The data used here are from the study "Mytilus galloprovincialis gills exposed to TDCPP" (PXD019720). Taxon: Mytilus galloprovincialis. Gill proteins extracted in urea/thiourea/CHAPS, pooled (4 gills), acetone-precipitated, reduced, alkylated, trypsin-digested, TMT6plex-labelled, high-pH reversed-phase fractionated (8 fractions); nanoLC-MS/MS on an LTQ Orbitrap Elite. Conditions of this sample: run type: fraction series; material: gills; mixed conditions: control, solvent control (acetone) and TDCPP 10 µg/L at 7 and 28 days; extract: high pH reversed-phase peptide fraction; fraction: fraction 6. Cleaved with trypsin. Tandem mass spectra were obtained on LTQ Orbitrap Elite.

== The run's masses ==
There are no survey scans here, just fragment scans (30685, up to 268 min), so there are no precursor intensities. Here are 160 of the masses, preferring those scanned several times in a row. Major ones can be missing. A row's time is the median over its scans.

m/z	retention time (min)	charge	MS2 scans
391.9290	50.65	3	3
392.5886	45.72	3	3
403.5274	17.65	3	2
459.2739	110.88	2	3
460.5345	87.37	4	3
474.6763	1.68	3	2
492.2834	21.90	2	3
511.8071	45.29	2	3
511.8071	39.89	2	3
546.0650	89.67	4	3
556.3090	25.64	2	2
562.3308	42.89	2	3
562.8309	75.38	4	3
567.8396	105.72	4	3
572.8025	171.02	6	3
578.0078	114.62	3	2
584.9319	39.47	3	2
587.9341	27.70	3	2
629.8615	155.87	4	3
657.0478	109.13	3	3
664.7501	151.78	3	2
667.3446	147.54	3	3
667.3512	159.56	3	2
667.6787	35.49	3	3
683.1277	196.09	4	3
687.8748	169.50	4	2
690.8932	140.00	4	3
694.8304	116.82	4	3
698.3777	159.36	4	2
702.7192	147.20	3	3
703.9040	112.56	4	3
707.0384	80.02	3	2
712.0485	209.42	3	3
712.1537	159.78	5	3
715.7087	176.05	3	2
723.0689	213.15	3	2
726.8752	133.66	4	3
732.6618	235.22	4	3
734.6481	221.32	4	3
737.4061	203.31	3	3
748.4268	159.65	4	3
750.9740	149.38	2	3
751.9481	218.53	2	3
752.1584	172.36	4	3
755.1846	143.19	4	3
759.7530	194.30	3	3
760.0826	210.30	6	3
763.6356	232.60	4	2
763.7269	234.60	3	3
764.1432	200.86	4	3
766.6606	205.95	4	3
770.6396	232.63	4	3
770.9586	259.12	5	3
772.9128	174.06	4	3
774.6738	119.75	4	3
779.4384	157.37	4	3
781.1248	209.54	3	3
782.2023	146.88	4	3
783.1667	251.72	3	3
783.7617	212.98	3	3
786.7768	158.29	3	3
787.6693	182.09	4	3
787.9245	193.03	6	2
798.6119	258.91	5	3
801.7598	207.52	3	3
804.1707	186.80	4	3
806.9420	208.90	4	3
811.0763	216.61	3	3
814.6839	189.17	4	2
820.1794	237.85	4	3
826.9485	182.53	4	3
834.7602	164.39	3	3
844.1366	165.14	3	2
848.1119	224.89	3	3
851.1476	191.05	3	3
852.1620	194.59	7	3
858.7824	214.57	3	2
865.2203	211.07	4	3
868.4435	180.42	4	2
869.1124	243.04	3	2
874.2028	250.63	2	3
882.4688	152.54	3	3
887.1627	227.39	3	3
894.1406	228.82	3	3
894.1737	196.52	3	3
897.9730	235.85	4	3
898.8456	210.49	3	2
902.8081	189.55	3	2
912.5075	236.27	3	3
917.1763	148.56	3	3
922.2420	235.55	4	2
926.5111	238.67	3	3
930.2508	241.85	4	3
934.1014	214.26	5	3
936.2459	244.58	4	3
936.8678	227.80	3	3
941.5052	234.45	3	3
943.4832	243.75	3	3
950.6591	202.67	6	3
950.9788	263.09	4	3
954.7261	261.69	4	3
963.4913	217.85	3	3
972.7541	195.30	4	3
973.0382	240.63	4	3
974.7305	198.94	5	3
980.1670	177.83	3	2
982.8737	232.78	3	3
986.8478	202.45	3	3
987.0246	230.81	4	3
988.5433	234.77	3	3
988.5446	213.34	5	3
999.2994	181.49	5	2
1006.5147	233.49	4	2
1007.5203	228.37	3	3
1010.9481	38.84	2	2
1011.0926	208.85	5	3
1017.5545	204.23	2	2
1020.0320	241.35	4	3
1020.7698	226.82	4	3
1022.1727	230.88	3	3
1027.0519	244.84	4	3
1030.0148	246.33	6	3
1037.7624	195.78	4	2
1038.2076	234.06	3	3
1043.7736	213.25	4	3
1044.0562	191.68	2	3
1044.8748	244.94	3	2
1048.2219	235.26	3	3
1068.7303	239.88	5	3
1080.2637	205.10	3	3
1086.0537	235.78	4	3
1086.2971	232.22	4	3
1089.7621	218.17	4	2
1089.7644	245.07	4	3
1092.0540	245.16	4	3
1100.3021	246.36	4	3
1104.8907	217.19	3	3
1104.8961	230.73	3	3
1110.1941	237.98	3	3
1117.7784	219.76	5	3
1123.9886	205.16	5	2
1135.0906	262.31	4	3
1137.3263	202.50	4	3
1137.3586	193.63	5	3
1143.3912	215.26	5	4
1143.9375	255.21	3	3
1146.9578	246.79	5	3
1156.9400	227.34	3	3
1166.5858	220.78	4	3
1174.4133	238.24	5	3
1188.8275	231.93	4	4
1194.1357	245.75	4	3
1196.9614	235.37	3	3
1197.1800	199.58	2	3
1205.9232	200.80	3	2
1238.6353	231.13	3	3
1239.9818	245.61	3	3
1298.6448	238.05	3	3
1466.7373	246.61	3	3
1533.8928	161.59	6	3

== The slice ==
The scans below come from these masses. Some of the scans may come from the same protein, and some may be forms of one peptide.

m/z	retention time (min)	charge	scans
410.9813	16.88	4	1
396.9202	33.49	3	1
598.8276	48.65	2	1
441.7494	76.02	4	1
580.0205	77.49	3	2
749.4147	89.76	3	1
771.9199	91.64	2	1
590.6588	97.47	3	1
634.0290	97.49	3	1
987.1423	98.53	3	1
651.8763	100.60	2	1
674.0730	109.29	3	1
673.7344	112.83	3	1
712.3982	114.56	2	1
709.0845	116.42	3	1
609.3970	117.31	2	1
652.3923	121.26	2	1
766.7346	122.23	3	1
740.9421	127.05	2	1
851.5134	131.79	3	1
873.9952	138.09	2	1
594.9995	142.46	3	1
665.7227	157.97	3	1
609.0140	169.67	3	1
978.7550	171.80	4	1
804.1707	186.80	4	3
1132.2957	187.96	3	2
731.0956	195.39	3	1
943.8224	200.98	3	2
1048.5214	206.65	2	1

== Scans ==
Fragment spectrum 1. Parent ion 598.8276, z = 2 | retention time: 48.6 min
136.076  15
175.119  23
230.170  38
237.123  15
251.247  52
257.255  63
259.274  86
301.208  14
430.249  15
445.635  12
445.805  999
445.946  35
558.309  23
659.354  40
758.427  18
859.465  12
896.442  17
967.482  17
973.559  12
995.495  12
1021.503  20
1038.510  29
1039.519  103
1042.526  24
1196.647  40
Proposed sequence: (+229.16)-AEQTVTYR (confidence 90%)
Source protein: Uncharacterized protein (MGAL_10B087800, A0A8B6HRU8)
Fragment matches: 659.354 b4+, 1196.647 prec+, 230.170 whole tag, 175.119 y1+, 558.309 b3+, 758.427 b5+, 896.442 y7+, 136.076 immonium Y, 430.249 b2+, 301.208 b1+, 859.465 b6+

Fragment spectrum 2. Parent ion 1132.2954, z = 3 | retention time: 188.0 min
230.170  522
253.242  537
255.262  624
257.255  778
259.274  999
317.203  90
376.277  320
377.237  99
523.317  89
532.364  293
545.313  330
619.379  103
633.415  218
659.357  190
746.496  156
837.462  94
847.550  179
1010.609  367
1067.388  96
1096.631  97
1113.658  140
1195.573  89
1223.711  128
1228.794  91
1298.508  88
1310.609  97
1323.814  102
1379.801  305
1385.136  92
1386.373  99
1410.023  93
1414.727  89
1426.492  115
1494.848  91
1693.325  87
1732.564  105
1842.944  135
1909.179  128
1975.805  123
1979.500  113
Proposed sequence: (+229.16)-SLDNPK(+229.16)PIVEFDSN(+0.98)GVNVYTLTGVK(+229.16) (confidence 90%)
Source protein: Uncharacterized protein (MGAL_10B087800, A0A8B6HRU8)
Fragment matches: 230.170 whole tag, 1010.609 y7+, 545.313 b3+, 376.277 y1+, 1379.801 y11+, 532.364 y3+, 633.415 y4+, 659.357 b4+, 847.550 y6+, 746.496 y5+, 1113.658 b6+, 1223.711 y9+, 1323.814 b8+, 1096.631 b6-NH3+, 1494.848 y12+, 317.203 b1+

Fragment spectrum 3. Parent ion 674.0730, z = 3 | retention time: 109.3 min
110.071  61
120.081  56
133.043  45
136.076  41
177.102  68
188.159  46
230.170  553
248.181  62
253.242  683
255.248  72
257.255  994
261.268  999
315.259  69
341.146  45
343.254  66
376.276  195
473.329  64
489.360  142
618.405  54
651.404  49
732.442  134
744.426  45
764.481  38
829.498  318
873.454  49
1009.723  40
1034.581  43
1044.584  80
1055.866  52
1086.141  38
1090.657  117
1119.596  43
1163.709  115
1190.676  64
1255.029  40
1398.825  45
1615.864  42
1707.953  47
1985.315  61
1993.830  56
Proposed sequence: (+229.16)-IK(+229.16)FENTPNELK(+229.16) (confidence 99%)
Source protein: non-specific serine/threonine protein kinase (MGAL_10B021125, A0A8B6EEP5)
Fragment matches: 230.170 whole tag, 829.498 y5+, 376.276 y1+, 489.360 y2+, 732.442 y4+, 1090.657 b5+, 1044.584 y7+, 315.259 a1+, 343.254 b1+, 120.081 immonium F, 618.405 y3+, 341.146 internal-PNE

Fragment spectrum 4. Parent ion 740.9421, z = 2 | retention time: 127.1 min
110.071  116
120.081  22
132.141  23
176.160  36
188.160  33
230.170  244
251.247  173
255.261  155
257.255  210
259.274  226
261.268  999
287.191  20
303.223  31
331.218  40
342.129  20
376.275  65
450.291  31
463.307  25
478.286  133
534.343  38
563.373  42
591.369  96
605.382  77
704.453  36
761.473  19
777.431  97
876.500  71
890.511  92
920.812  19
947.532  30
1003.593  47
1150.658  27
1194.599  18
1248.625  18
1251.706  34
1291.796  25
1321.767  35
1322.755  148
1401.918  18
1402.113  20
Proposed sequence: (+229.16)-TFIIGDAASK(+229.16) (confidence 99%)
Source protein: Fibrinogen C-terminal domain-containing protein (MGAL_10B047115, A0A8B6EE26)
Fragment matches: 230.170 whole tag, 478.286 b2+, 777.431 y6+, 591.369 b3+, 890.511 y7+, 605.382 y4+, 876.500 b6+, 376.275 y1+, 1003.593 y8+, 563.373 a3+, 331.218 b1+, 534.343 y3+, 704.453 b4+, 450.291 a2+, 303.223 a1+, 947.532 b7+, 1150.658 y9+, 463.307 y2+, 120.081 immonium F, 761.473 b5+

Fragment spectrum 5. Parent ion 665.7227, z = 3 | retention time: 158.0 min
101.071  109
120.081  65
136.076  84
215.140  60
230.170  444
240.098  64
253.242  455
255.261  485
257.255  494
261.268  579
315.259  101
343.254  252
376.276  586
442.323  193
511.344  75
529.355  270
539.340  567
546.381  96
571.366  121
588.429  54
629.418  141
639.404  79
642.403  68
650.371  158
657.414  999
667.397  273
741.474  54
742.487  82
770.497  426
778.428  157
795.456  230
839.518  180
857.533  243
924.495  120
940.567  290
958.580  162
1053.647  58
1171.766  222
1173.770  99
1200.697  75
Proposed sequence: (+229.16)-LVSQISTLEQQYK(+229.16) (confidence 99%)
Source protein: FHA domain-containing protein (MGAL_10B009428, A0A8B6FS94)
Fragment matches: 657.414 b4+, 376.276 y1+, 539.340 y2+, 230.170 whole tag, 770.497 b5+, 940.567 b7-H2O+, 667.397 y3+, 529.355 b3+, 343.254 b1+, 857.533 b6+, 795.456 y4+, 442.323 b2+, 839.518 b6-H2O+, 958.580 b7+, 650.371 y3-NH3+, 778.428 y4-NH3+, 629.418 a4+, 924.495 y5+, 101.071 immonium Q, 315.259 a1+, 136.076 immonium Y, 639.404 b4-H2O+, 1200.697 b9+, 511.344 b3-H2O+, 215.140 internal-TL, 1053.647 b8-H2O+

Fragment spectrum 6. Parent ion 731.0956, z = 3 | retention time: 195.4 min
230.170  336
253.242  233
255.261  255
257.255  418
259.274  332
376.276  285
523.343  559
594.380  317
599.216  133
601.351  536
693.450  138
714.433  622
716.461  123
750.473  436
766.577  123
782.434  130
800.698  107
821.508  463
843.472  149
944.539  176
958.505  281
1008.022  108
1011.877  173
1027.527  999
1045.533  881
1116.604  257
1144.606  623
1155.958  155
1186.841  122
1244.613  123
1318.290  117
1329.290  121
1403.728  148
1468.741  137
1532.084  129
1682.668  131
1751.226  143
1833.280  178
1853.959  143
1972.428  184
Proposed sequence: (+229.16)-VTGGGLEDSVLIAGVAFK(+229.16) (confidence 99%)
Source protein: T-complex protein 1 subunit eta (MGAL_10B032682, A0A8B6BDM5)
Fragment matches: 1027.527 b9-H2O+, 1045.533 b9+, 1144.606 b10+, 714.433 b6+, 523.343 y2+, 601.351 b5+, 821.508 y6+, 750.473 y5+, 230.170 whole tag, 594.380 y3+, 376.276 y1+, 958.505 b8+, 1116.604 a10+, 843.472 b7+, 693.450 y4+

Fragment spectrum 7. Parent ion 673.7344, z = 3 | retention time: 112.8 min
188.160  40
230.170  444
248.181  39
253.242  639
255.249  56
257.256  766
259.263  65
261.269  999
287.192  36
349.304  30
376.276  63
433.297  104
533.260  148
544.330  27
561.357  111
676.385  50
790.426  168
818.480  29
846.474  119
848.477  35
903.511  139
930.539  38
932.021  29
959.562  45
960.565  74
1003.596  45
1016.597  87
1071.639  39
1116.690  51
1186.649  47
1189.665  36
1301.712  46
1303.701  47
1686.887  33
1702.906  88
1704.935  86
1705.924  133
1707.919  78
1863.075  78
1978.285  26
Proposed sequence: (+229.16)-GMDK(+229.16)LIINDQGK(+229.16) (confidence 99%)
Source protein: T-complex protein 1 subunit eta (MGAL_10B032682, A0A8B6BDM5)
Fragment matches: 230.170 whole tag, 790.426 y5+, 533.260 b3+, 903.511 y6+, 561.357 y3+, 433.297 y2+, 1016.597 y7+, 376.276 y1+, 1116.690 b6+, 676.385 y4+, 1003.596 b5+, 287.192 b1+, 544.330 y3-NH3+

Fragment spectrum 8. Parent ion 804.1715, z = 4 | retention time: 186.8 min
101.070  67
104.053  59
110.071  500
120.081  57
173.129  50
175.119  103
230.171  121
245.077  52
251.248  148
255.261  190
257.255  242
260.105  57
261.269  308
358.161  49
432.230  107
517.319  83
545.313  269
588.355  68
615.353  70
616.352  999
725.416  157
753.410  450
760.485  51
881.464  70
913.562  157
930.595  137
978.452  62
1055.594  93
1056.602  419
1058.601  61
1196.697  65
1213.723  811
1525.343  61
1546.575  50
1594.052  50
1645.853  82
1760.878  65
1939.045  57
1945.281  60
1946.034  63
Proposed sequence: (+229.16)-DSIAHQMQSILDESTDPWGIK(+229.16)VER (confidence 90%)
Source protein: Band 7 domain-containing protein (MGAL_10B022044, A0A8B6CWV3)
Fragment matches: 616.352 b4+, 1213.723 y8+, 110.071 immonium H, 753.410 b5+, 545.313 b3+, 913.562 y6-NH3+, 725.416 a5+, 930.595 y6+, 230.171 whole tag, 432.230 b2+, 175.119 y1+, 517.319 a3+, 1645.853 y12+, 881.464 b6+, 588.355 a4+, 101.070 immonium Q, 1196.697 y8-NH3+, 1760.878 y13+, 104.053 immonium M, 260.105 internal-QM, 245.077 internal-DE, 760.485 y4+, 358.161 internal-LDE

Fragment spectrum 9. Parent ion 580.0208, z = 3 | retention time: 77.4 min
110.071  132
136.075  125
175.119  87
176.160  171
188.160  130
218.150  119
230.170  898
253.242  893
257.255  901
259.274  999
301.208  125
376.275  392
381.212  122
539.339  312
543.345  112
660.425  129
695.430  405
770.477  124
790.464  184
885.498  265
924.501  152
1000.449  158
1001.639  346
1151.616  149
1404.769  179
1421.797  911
Proposed sequence: (+229.16)-K(+229.16)NLNDGVYK(+229.16) (confidence 99%)
Source protein: Fibrinogen C-terminal domain-containing protein (MGAL_10B047115, A0A8B6EE26)
Fragment matches: 230.170 whole tag, 695.430 y4+, 376.275 y1+, 539.339 y2+, 924.501 y6+, 1151.616 y8+, 136.075 immonium Y

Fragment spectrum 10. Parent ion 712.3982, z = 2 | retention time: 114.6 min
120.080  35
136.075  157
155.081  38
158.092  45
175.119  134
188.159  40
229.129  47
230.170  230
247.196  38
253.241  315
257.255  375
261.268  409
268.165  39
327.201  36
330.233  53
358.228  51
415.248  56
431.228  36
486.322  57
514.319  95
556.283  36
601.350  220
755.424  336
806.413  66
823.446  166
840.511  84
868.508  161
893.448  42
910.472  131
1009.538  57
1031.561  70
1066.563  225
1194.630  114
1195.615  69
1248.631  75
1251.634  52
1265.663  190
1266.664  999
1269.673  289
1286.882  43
Proposed sequence: (+229.16)-QGVSPGIYFAR (confidence 99%)
Source protein: Collagen, type IV, alpha (MGAL_10B012425, A0A8B6CMT7)
Fragment matches: 755.424 b6+, 230.170 whole tag, 1066.563 y10+, 601.350 b4+, 823.446 y7+, 868.508 b7+, 136.075 immonium Y, 175.119 y1+, 910.472 y8+, 514.319 b3+, 840.511 a7+, 1031.561 b8+, 806.413 y7-NH3+, 486.322 a3+, 1009.538 y9+, 415.248 b2+, 330.233 a1+, 358.228 b1+, 229.129 y2-NH3+, 158.092 y1-NH3+, 893.448 y8-NH3+, 268.165 internal-PGI, 431.228 internal-PGIY, 556.283 y4+, 120.080 immonium F

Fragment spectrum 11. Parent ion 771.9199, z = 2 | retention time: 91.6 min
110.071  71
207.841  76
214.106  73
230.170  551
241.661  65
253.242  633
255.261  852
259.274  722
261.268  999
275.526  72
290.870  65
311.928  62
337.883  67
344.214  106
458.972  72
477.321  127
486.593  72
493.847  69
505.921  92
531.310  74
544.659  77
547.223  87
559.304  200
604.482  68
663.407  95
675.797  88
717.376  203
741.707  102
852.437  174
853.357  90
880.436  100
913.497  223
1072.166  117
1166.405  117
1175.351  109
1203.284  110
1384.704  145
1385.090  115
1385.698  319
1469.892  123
Proposed sequence: (+229.16)-NSQASYWTK(+229.16) (confidence 90%)
Source protein: NADP-dependent oxidoreductase domain-containing protein (MGAL_10B063621, A0A8B6GN13)
Fragment matches: 230.170 whole tag, 913.497 y5+, 717.376 b5+, 559.304 b3+, 852.437 a6+, 477.321 y2+, 344.214 b1+, 880.436 b6+, 663.407 y3+, 531.310 a3+

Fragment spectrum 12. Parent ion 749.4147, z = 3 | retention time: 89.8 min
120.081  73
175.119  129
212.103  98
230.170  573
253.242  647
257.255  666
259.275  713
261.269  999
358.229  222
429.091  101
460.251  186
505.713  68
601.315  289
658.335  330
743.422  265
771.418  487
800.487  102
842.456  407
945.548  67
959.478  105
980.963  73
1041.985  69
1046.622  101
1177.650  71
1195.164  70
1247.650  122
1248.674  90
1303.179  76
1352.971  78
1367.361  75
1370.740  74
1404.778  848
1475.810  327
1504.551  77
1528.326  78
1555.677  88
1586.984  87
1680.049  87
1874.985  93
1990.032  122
Proposed sequence: (+229.16)-QQDGIAPNFTQK(+229.16)PSTR (confidence 99%)
Source protein: non-specific serine/threonine protein kinase (MGAL_10B021125, A0A8B6EEP5)
Fragment matches: 1404.778 y10+, 230.170 whole tag, 771.418 b5+, 842.456 b6+, 658.335 b4+, 1475.810 y11+, 601.315 b3+, 743.422 a5+, 358.229 b1+, 460.251 y4+, 175.119 y1+, 800.487 y5-NH3+, 1046.622 y7+, 212.103 internal-PN, 120.081 immonium F

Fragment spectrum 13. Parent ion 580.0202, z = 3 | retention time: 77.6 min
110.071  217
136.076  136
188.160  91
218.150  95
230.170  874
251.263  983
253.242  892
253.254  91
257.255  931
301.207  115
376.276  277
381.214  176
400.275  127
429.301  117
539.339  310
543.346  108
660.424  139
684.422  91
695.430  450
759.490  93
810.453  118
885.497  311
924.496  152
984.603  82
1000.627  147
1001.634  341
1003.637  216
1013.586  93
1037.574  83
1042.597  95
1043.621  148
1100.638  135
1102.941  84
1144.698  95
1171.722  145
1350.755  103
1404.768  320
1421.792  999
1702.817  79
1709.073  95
The same precursor as scan 9 and at about the same time. Recurring here: scan 9's y1+, y2+, y4+ and y6+.
Proposed sequence: (+229.16)-K(+229.16)NLNDGVYK(+229.16) (confidence 99%)
Source protein: Fibrinogen C-terminal domain-containing protein (MGAL_10B047115, A0A8B6EE26)
Fragment matches: 230.170 whole tag, 695.430 y4+, 539.339 y2+, 376.276 y1+, 924.496 y6+, 1043.621 b5+, 136.076 immonium Y, 1100.638 b6+, 810.453 y5+, 1037.574 y7+

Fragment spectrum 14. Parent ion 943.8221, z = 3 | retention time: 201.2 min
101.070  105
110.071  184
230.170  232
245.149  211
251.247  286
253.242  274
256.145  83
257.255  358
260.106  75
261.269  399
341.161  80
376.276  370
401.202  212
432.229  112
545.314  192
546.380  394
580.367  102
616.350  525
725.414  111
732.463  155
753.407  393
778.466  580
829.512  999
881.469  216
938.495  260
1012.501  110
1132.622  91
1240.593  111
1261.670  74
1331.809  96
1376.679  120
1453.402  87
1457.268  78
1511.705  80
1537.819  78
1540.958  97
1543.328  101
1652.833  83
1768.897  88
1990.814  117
Relative to scan 8, the neutral mass is about 384.21 Da lighter. Shared peaks include scan 8's b2+, b3+, b4+, b5+ and b6+. Shifted by that mass: that scan's y4+ to 376.276 (y1+ here), y6+ to 546.380 (y3+ here), y8+ to 829.512 (y5+ here), y13+ to 1376.679 (y10+ here).
Proposed sequence: (+229.16)-DSIAHQMQSILDESTDPWGIK(+229.16) (confidence 99%)
Source protein: Band 7 domain-containing protein (MGAL_10B022044, A0A8B6CWV3)
Fragment matches: 829.512 y5+, 616.350 b4+, 546.380 y3+, 753.407 b5+, 376.276 y1+, 230.170 whole tag, 881.469 b6+, 545.314 b3+, 110.071 immonium H, 732.463 y4+, 1376.679 y10+, 432.229 b2+, 725.414 a5+, 1012.501 b7+, 101.070 immonium Q, 1132.622 y8+, 341.161 internal-PWG, 260.106 internal-QM, 1261.670 y9+

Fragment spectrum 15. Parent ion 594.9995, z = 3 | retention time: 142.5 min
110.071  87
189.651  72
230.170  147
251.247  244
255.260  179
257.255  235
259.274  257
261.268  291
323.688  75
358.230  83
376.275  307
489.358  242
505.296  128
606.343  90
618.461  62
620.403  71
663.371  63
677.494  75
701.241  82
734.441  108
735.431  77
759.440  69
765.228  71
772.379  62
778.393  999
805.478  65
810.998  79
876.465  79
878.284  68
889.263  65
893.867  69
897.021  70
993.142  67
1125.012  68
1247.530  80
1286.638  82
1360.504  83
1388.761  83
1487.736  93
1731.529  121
Proposed sequence: (+229.16)-GAFTGDISANMIK(+229.16) (confidence 99%)
Source protein: Triosephosphate isomerase (MGAL_10B024853, A0A8B6BTY3)
Fragment matches: 778.393 b6+, 376.275 y1+, 489.358 y2+, 230.170 whole tag, 505.296 b3+, 734.441 y4+, 606.343 b4+, 358.230 b2+, 620.403 y3+, 805.478 y5+, 663.371 b5+

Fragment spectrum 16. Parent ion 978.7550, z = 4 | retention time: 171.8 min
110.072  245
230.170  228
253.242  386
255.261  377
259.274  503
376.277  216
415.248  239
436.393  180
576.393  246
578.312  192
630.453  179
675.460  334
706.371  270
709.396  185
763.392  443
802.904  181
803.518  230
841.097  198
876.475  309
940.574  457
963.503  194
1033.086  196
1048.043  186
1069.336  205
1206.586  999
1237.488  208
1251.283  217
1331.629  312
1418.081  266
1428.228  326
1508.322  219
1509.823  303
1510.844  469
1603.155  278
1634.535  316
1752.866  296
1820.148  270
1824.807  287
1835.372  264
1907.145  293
Proposed sequence: (+229.16)-GQYQGLSQDPNSLSNLDQDLPNNMIHQVSIK(+229.16) (confidence 90%)
Source protein: UDP-glucose:glycoprotein glucosyltransferase (MGAL_10B055210, A0A8B6CDP2)
Fragment matches: 1206.586 b9+, 940.574 y6+, 763.392 b5+, 675.460 y4+, 876.475 b6+, 1509.823 y11+, 706.371 b4+, 576.393 y3+, 110.072 immonium H, 415.248 b2+, 803.518 y5+, 230.170 whole tag, 376.277 y1+, 963.503 b7+, 578.312 b3+

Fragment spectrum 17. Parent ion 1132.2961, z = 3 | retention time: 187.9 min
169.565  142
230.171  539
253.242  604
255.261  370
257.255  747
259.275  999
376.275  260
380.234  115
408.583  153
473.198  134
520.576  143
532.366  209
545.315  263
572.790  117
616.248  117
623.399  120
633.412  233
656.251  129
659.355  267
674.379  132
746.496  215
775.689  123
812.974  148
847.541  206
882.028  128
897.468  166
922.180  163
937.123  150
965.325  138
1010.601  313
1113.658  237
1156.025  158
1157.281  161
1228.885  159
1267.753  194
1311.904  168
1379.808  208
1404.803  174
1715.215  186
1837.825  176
The same precursor as scan 2 and at about the same time. The peaks in common include that scan's b6+, y1+, y3+, y4+, y5+, y6+, y7+ and y11+.
Proposed sequence: (+229.16)-SLDNPK(+229.16)PIVEFDSN(+0.98)GVNVYTLTGVK(+229.16) (confidence 85%); alternatively something else (confidence 15%)
Source protein: Uncharacterized protein (MGAL_10B087800, A0A8B6HRU8)
Fragment matches: 230.171 whole tag, 1010.601 y7+, 659.355 b4+, 545.315 b3+, 376.275 y1+, 1113.658 b6+, 633.412 y4+, 746.496 y5+, 532.366 y3+, 1379.808 y11+, 847.541 y6+

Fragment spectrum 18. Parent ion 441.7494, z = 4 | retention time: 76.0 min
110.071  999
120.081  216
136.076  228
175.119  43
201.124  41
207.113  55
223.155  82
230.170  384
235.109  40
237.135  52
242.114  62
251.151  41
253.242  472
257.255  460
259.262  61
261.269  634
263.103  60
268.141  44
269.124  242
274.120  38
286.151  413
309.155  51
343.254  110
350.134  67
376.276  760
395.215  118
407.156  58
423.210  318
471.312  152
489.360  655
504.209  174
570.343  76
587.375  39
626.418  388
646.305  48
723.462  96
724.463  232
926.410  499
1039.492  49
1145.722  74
Proposed sequence: ERHPGSFDIVHIK(+229.16) (confidence 99%)
Source protein: 40S ribosomal protein S4 (MGAL_10B081526, A0A8B6FLH7)
Fragment matches: 110.071 immonium H, 376.276 y1+, 489.360 y2+, 926.410 b8+, 286.151 b2+, 626.418 y3+, 230.170 whole tag, 423.210 b3+, 269.124 b2-NH3+, 120.081 immonium F, 504.209 internal-PGSFD, 395.215 a3+, 223.155 internal-HI-CO, 350.134 internal-SFD, 242.114 internal-PGS, 263.103 internal-FD, 407.156 internal-GSFD, 207.113 internal-SF-CO, 237.135 internal-VH, 1039.492 b9+, 646.305 b6-H2O+, 268.141 b2-H2O+, 251.151 internal-HI, 235.109 internal-SF

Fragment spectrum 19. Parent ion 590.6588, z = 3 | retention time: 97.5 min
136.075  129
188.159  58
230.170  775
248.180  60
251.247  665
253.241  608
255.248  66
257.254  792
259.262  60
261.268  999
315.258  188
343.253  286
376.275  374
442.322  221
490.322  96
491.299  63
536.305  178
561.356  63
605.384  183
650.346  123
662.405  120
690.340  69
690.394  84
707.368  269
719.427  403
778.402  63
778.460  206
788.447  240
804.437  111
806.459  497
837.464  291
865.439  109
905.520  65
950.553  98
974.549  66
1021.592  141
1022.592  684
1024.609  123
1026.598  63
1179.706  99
Proposed sequence: (+229.16)-IVYGGSVSAGNC(+57.02)K(+229.16) (confidence 99%)
Source protein: Triosephosphate isomerase (MGAL_10B024853, A0A8B6BTY3)
Fragment matches: 230.170 whole tag, 806.459 b6+, 719.427 b5+, 376.275 y1+, 343.253 b1+, 707.368 y4+, 788.447 b6-H2O+, 442.322 b2+, 778.460 a6+, 315.258 a1+, 605.384 b3+, 536.305 y2+, 136.075 immonium Y, 650.346 y3+, 662.405 b4+, 865.439 y6+, 690.340 y4-NH3+, 974.549 b8-H2O+, 905.520 b7+, 778.402 y5+

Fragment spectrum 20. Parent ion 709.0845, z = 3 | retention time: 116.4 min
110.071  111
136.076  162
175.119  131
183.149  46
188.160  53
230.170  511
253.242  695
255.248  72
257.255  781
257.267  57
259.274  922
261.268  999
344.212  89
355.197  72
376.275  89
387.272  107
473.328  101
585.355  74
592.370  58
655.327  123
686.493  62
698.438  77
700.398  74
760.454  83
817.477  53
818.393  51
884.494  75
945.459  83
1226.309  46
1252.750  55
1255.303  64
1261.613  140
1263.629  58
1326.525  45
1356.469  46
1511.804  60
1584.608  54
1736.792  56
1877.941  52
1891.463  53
Proposed sequence: (+229.16)-NIAGLGEPSK(+229.16)PTDVIR (confidence 90%)
Source protein: non-specific serine/threonine protein kinase (MGAL_10B021125, A0A8B6EEP5)
Fragment matches: 230.170 whole tag, 175.119 y1+, 387.272 y3+, 344.212 b1+, 698.438 b5+, 700.398 y6+, 585.355 b4+

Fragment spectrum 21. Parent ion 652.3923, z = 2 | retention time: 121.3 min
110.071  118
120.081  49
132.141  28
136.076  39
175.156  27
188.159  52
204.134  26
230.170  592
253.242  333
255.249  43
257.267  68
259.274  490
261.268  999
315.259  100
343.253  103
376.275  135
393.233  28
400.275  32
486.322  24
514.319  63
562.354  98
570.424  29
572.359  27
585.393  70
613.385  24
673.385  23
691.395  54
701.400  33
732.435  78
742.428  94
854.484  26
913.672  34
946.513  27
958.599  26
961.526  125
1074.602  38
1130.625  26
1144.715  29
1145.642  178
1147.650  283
Proposed sequence: (+229.16)-IGNVEWK(+229.16) (confidence 99%)
Source protein: Uncharacterized protein (MGAL_10B066945, A0A8B6E4R3)
Fragment matches: 230.170 whole tag, 376.275 y1+, 961.526 y6+, 343.253 b1+, 315.259 a1+, 562.354 y2+, 742.428 b5+, 585.393 a4+, 514.319 b3+, 691.395 y3+, 400.275 b2+, 486.322 a3+, 613.385 b4+, 673.385 y3-H2O+

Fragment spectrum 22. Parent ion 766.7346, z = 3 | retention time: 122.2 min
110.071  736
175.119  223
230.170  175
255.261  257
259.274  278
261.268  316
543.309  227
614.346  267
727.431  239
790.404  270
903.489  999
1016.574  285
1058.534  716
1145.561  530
Proposed sequence: (+229.16)-ANQALSEDSHILNVSSLDR (confidence 99%)
Source protein: FHA domain-containing protein (MGAL_10B009428, A0A8B6FS94)
Fragment matches: 903.489 y8+, 110.071 immonium H, 1058.534 b8+, 1145.561 b9+, 1016.574 y9+, 790.404 y7+, 614.346 b4+, 727.431 b5+, 543.309 b3+, 175.119 y1+, 230.170 whole tag

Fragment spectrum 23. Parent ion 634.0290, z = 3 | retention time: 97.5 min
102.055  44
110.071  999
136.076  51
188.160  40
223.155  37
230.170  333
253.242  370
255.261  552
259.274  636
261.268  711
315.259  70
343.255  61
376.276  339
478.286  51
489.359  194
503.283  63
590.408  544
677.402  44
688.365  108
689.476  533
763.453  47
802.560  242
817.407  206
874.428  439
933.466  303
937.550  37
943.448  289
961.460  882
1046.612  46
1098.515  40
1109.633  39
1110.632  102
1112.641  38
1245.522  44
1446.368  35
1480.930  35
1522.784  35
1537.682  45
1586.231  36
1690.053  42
Proposed sequence: (+229.16)-IC(+57.02)QGEGSHLVTIK(+229.16) (confidence 99%)
Source protein: Uncharacterized protein (MGAL_10B087800, A0A8B6HRU8)
Fragment matches: 110.071 immonium H, 961.460 b7+, 590.408 y3+, 689.476 y4+, 874.428 b6+, 376.276 y1+, 230.170 whole tag, 933.466 a7+, 943.448 b7-H2O+, 802.560 y5+, 817.407 b5+, 489.359 y2+, 688.365 b4+, 315.259 a1+, 503.283 b2+, 343.255 b1+, 102.055 immonium E, 1098.515 b8+

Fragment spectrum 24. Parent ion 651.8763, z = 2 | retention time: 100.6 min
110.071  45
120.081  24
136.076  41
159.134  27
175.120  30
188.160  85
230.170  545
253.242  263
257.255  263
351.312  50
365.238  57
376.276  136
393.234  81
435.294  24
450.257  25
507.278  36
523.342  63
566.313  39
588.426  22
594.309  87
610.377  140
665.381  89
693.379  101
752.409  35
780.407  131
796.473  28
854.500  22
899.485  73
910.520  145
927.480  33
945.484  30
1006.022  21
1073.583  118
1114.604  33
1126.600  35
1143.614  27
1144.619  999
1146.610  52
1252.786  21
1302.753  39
Proposed sequence: (+229.16)-YGGSVSFK(+229.16) (confidence 99%)
Source protein: Fibrinogen C-terminal domain-containing protein (MGAL_10B047115, A0A8B6EE26)
Fragment matches: 230.170 whole tag, 910.520 y7+, 610.377 y3+, 376.276 y1+, 780.407 b6+, 693.379 b5+, 665.381 a5+, 594.309 b4+, 393.234 b1+, 899.485 a7+, 523.342 y2+, 365.238 a1+, 136.076 immonium Y, 1302.753 prec+, 566.313 a4+, 507.278 b3+, 752.409 a6+, 927.480 b7+, 796.473 y5+, 450.257 b2+, 120.081 immonium F

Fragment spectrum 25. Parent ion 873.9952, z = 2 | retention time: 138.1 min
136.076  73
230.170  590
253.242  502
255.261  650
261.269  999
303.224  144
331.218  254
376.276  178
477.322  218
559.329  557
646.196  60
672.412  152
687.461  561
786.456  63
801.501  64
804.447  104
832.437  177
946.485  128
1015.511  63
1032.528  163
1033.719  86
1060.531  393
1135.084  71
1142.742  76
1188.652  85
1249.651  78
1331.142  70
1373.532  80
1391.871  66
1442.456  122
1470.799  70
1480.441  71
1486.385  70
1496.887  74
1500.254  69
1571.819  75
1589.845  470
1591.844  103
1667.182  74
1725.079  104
Proposed sequence: (+229.16)-TIDLC(+57.02)NNPLTK(+229.16) (confidence 99%)
Source protein: UDP-glucose:glycoprotein glucosyltransferase (MGAL_10B055210, A0A8B6CDP2)
Fragment matches: 230.170 whole tag, 687.461 y4+, 559.329 b3+, 1060.531 b7+, 331.218 b1+, 477.322 y2+, 376.276 y1+, 832.437 b5+, 1032.528 a7+, 672.412 b4+, 303.224 a1+, 946.485 b6+, 804.447 a5+, 1188.652 y8+, 801.501 y5+

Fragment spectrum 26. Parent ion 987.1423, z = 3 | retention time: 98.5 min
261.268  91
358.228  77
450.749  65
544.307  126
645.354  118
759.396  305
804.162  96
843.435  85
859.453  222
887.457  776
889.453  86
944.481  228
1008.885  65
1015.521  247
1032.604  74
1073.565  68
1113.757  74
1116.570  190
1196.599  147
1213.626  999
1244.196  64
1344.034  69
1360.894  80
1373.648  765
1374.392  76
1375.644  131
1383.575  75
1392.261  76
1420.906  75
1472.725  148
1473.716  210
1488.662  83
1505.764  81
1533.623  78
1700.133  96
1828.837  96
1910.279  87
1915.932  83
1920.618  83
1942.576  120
Proposed sequence: (+229.16)-QWTNQPSC(+57.02)QGAVC(+57.02)PTATQVQNAQR (confidence 99%)
Source protein: Uncharacterized protein (MGAL_10B087800, A0A8B6HRU8)
Fragment matches: 1213.626 y11+, 887.457 b5+, 1373.648 y12+, 759.396 b4+, 1015.521 y9+, 944.481 y8+, 1473.716 y13+ isotope, 1116.570 y10+, 1472.725 y13+, 1196.599 y11-NH3+, 544.307 b2+, 645.354 b3+, 843.435 y7+, 358.228 b1+

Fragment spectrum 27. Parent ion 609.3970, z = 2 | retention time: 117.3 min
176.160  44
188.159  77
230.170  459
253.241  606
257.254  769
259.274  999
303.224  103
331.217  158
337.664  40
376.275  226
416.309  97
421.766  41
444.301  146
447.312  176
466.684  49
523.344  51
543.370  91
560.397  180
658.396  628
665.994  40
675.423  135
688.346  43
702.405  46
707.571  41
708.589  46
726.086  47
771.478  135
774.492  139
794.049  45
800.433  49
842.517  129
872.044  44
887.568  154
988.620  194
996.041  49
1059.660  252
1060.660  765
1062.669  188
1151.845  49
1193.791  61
Proposed sequence: (+229.16)-TLVDIAK(+229.16) (confidence 98%)
Source protein: T-complex protein 1 subunit eta (MGAL_10B032682, A0A8B6BDM5)
Fragment matches: 658.396 b4+, 230.170 whole tag, 376.275 y1+, 560.397 y3+, 447.312 y2+, 331.217 b1+, 887.568 y6+, 444.301 b2+, 774.492 y5+, 771.478 b5+, 675.423 y4+, 842.517 b6+, 303.224 a1+, 416.309 a2+, 543.370 b3+

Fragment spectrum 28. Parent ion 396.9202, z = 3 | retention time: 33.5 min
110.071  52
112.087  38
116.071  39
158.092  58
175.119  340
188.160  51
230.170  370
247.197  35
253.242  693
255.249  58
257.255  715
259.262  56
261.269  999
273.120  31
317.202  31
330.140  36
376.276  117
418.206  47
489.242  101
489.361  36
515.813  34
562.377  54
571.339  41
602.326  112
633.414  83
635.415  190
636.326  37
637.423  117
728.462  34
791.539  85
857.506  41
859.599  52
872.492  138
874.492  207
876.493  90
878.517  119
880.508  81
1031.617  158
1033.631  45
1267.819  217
Proposed sequence: (+229.16)-K(+229.16)IAAGDR (confidence 90%)
Source protein: UDP-glucose:glycoprotein glucosyltransferase (MGAL_10B055210, A0A8B6CDP2)
Fragment matches: 230.170 whole tag, 175.119 y1+, 602.326 y6+, 489.242 y5+, 158.092 y1-NH3+, 418.206 y4+, 112.087 immonium R-NH3, 330.140 y3-NH3+, 273.120 y2-NH3+

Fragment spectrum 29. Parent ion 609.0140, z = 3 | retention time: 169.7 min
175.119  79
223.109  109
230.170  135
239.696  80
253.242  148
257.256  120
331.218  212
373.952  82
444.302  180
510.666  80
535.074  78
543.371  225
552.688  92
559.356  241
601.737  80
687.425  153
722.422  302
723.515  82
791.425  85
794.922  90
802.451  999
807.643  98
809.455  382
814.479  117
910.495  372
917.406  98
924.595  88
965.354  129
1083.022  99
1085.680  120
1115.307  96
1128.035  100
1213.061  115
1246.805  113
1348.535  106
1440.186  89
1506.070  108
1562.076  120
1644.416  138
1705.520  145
Proposed sequence: (+229.16)-TIVSGDLTSYASIIR (confidence 99%)
Source protein: Uncharacterized protein (MGAL_10B087800, A0A8B6HRU8)
Fragment matches: 802.451 b6+, 809.455 y7+, 910.495 y8+, 722.422 y6+, 559.356 y5+, 543.371 b3+, 331.218 b1+, 444.302 b2+, 687.425 b5+, 230.170 whole tag, 175.119 y1+

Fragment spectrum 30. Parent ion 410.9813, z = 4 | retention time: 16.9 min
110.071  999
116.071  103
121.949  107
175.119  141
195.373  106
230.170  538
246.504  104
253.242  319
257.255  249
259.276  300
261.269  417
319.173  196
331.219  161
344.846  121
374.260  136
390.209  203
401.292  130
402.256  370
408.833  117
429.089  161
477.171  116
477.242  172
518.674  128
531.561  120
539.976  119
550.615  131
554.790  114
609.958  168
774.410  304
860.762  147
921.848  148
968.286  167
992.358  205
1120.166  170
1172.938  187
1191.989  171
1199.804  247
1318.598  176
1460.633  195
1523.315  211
Proposed sequence: (+229.16)-TAHTARPVTSASGR (confidence 99%)
Source protein: Tetratricopeptide repeat protein 8 (MGAL_10B059201, A0A8B6HI87)
Fragment matches: 110.071 immonium H, 230.170 whole tag, 402.256 b2+, 774.410 y8+, 390.209 y4+, 319.173 y3+, 477.242 y5+, 331.219 b1+, 175.119 y1+, 374.260 a2+

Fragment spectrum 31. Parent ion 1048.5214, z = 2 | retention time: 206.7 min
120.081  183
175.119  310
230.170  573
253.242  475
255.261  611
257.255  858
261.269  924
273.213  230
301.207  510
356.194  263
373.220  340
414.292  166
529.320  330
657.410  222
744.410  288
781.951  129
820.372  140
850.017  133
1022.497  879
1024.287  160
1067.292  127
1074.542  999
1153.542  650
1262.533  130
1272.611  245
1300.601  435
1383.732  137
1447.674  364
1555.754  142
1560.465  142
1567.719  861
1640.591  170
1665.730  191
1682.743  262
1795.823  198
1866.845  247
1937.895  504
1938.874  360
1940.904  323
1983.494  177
Proposed sequence: (+229.16)-ALDTNYDMFFYLPTR (confidence 99%)
Source protein: Uncharacterized protein (MGAL_10B087800, A0A8B6HRU8)
Fragment matches: 1074.542 y8+, 1022.497 b7+, 1567.719 y12+, 1153.542 b8+, 230.170 whole tag, 301.207 b1+, 1300.601 b9+, 1447.674 b10+, 373.220 y3+, 529.320 b3+, 175.119 y1+, 744.410 b5+, 356.194 y3-NH3+, 1682.743 y13+, 1272.611 a9+, 273.213 a1+, 1795.823 y14+, 1665.730 y13-NH3+, 120.081 immonium F, 414.292 b2+

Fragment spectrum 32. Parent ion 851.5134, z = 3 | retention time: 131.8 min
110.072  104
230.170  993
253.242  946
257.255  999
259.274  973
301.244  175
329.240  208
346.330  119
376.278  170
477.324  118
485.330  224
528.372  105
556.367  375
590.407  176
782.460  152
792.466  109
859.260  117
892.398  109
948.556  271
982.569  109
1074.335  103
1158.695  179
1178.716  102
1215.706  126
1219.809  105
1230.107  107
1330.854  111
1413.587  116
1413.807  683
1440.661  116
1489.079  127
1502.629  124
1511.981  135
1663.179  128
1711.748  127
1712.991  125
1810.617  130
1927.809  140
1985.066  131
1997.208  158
Proposed sequence: (+229.16)-VVGAPEK(+229.16)PTGPLGVSDITK(+229.16) (confidence 99%)
Source protein: non-specific serine/threonine protein kinase (MGAL_10B021125, A0A8B6EEP5)
Fragment matches: 230.170 whole tag, 1413.807 y12+, 556.367 b4+, 948.556 y7+, 485.330 b3+, 329.240 b1+, 1158.695 y9+, 590.407 y3+, 301.244 a1+, 376.278 y1+, 782.460 b6+, 1215.706 y10+, 477.324 y2+, 792.466 y5+, 528.372 a4+

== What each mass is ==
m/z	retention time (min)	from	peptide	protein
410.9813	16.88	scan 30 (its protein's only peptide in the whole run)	(+229.16)-TAHTARPVTSASGR	Tetratricopeptide repeat protein 8 (A0A8B6HI87) (rests on one peptide)
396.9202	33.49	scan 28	(+229.16)-K(+229.16)IAAGDR	UDP-glucose:glycoprotein glucosyltransferase (A0A8B6CDP2)
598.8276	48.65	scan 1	(+229.16)-AEQTVTYR	Uncharacterized protein (A0A8B6HRU8)
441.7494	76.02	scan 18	ERHPGSFDIVHIK(+229.16)	40S ribosomal protein S4 (A0A8B6FLH7)
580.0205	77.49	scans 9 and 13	(+229.16)-K(+229.16)NLNDGVYK(+229.16)	Fibrinogen C-terminal domain-containing protein (A0A8B6EE26)
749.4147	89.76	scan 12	(+229.16)-QQDGIAPNFTQK(+229.16)PSTR	non-specific serine/threonine protein kinase (A0A8B6EEP5)
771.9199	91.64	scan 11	(+229.16)-NSQASYWTK(+229.16)	NADP-dependent oxidoreductase domain-containing protein (A0A8B6GN13)
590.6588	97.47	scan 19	(+229.16)-IVYGGSVSAGNC(+57.02)K(+229.16)	Triosephosphate isomerase (A0A8B6BTY3)
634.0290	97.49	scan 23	(+229.16)-IC(+57.02)QGEGSHLVTIK(+229.16)	Uncharacterized protein (A0A8B6HRU8)
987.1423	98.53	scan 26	(+229.16)-QWTNQPSC(+57.02)QGAVC(+57.02)PTATQVQNAQR	Uncharacterized protein (A0A8B6HRU8)
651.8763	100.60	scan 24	(+229.16)-YGGSVSFK(+229.16)	Fibrinogen C-terminal domain-containing protein (A0A8B6EE26)
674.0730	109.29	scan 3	(+229.16)-IK(+229.16)FENTPNELK(+229.16)	non-specific serine/threonine protein kinase (A0A8B6EEP5)
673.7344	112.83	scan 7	(+229.16)-GMDK(+229.16)LIINDQGK(+229.16)	T-complex protein 1 subunit eta (A0A8B6BDM5)
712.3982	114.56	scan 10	(+229.16)-QGVSPGIYFAR	Collagen, type IV, alpha (A0A8B6CMT7)
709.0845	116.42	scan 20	(+229.16)-NIAGLGEPSK(+229.16)PTDVIR	non-specific serine/threonine protein kinase (A0A8B6EEP5)
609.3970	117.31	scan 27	(+229.16)-TLVDIAK(+229.16)	T-complex protein 1 subunit eta (A0A8B6BDM5)
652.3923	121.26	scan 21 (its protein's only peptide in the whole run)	(+229.16)-IGNVEWK(+229.16)	Uncharacterized protein (A0A8B6E4R3) (rests on one peptide)
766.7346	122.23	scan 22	(+229.16)-ANQALSEDSHILNVSSLDR	FHA domain-containing protein (A0A8B6FS94)
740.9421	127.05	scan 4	(+229.16)-TFIIGDAASK(+229.16)	Fibrinogen C-terminal domain-containing protein (A0A8B6EE26)
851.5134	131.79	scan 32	(+229.16)-VVGAPEK(+229.16)PTGPLGVSDITK(+229.16)	non-specific serine/threonine protein kinase (A0A8B6EEP5)
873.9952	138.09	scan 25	(+229.16)-TIDLC(+57.02)NNPLTK(+229.16)	UDP-glucose:glycoprotein glucosyltransferase (A0A8B6CDP2)
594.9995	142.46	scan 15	(+229.16)-GAFTGDISANMIK(+229.16)	Triosephosphate isomerase (A0A8B6BTY3)
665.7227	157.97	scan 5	(+229.16)-LVSQISTLEQQYK(+229.16)	FHA domain-containing protein (A0A8B6FS94)
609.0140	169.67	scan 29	(+229.16)-TIVSGDLTSYASIIR	Uncharacterized protein (A0A8B6HRU8)
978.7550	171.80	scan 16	(+229.16)-GQYQGLSQDPNSLSNLDQDLPNNMIHQVSIK(+229.16)	UDP-glucose:glycoprotein glucosyltransferase (A0A8B6CDP2)
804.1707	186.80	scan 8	(+229.16)-DSIAHQMQSILDESTDPWGIK(+229.16)VER	Band 7 domain-containing protein (A0A8B6CWV3)
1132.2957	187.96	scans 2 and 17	(+229.16)-SLDNPK(+229.16)PIVEFDSN(+0.98)GVNVYTLTGVK(+229.16)	Uncharacterized protein (A0A8B6HRU8)
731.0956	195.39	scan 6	(+229.16)-VTGGGLEDSVLIAGVAFK(+229.16)	T-complex protein 1 subunit eta (A0A8B6BDM5)
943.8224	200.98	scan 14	(+229.16)-DSIAHQMQSILDESTDPWGIK(+229.16)	Band 7 domain-containing protein (A0A8B6CWV3)
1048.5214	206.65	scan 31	(+229.16)-ALDTNYDMFFYLPTR	Uncharacterized protein (A0A8B6HRU8)

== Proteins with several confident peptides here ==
- Scans 1, 2, 17, 23, 26, 29 and 31: 6 peptides of Uncharacterized protein (MGAL_10B087800, A0A8B6HRU8). These scans cover residues 56-68, 681-719, 1227-1234, 2445-2459 and 2504-2528 of its 2948 residues.
- Scans 3, 12, 20 and 32: 4 peptides of non-specific serine/threonine protein kinase (MGAL_10B021125, A0A8B6EEP5). These scans cover residues 110-125, 2811-2821, 3037-3052 and 3345-3363 of its 4830 residues.
- Scans 4, 9, 13 and 24: 3 peptides of Fibrinogen C-terminal domain-containing protein (MGAL_10B047115, A0A8B6EE26). These scans cover residues 352-360, 389-396 and 449-458 of its 548 residues.
- Scans 5 and 22: 2 peptides of FHA domain-containing protein (MGAL_10B009428, A0A8B6FS94). These scans cover residues 682-694 and 1123-1141 of its 1391 residues.
- Scans 6, 7 and 27: 3 peptides of T-complex protein 1 subunit eta (MGAL_10B032682, A0A8B6BDM5). These scans cover residues 43-54, 77-83 and 199-216 of its 542 residues.
- Scans 8 and 14: 2 peptides of Band 7 domain-containing protein (MGAL_10B022044, A0A8B6CWV3). These scans cover residues 153-176 of its 267 residues.
- Scans 15 and 19: 2 peptides of Triosephosphate isomerase (MGAL_10B024853, A0A8B6BTY3). These scans cover residues 73-85 and 209-221 of its 251 residues.
- Scans 16, 25 and 28: 3 peptides of UDP-glucose:glycoprotein glucosyltransferase (MGAL_10B055210, A0A8B6CDP2). These scans cover residues 1396-1402, 1405-1435 and 1458-1468 of its 1527 residues.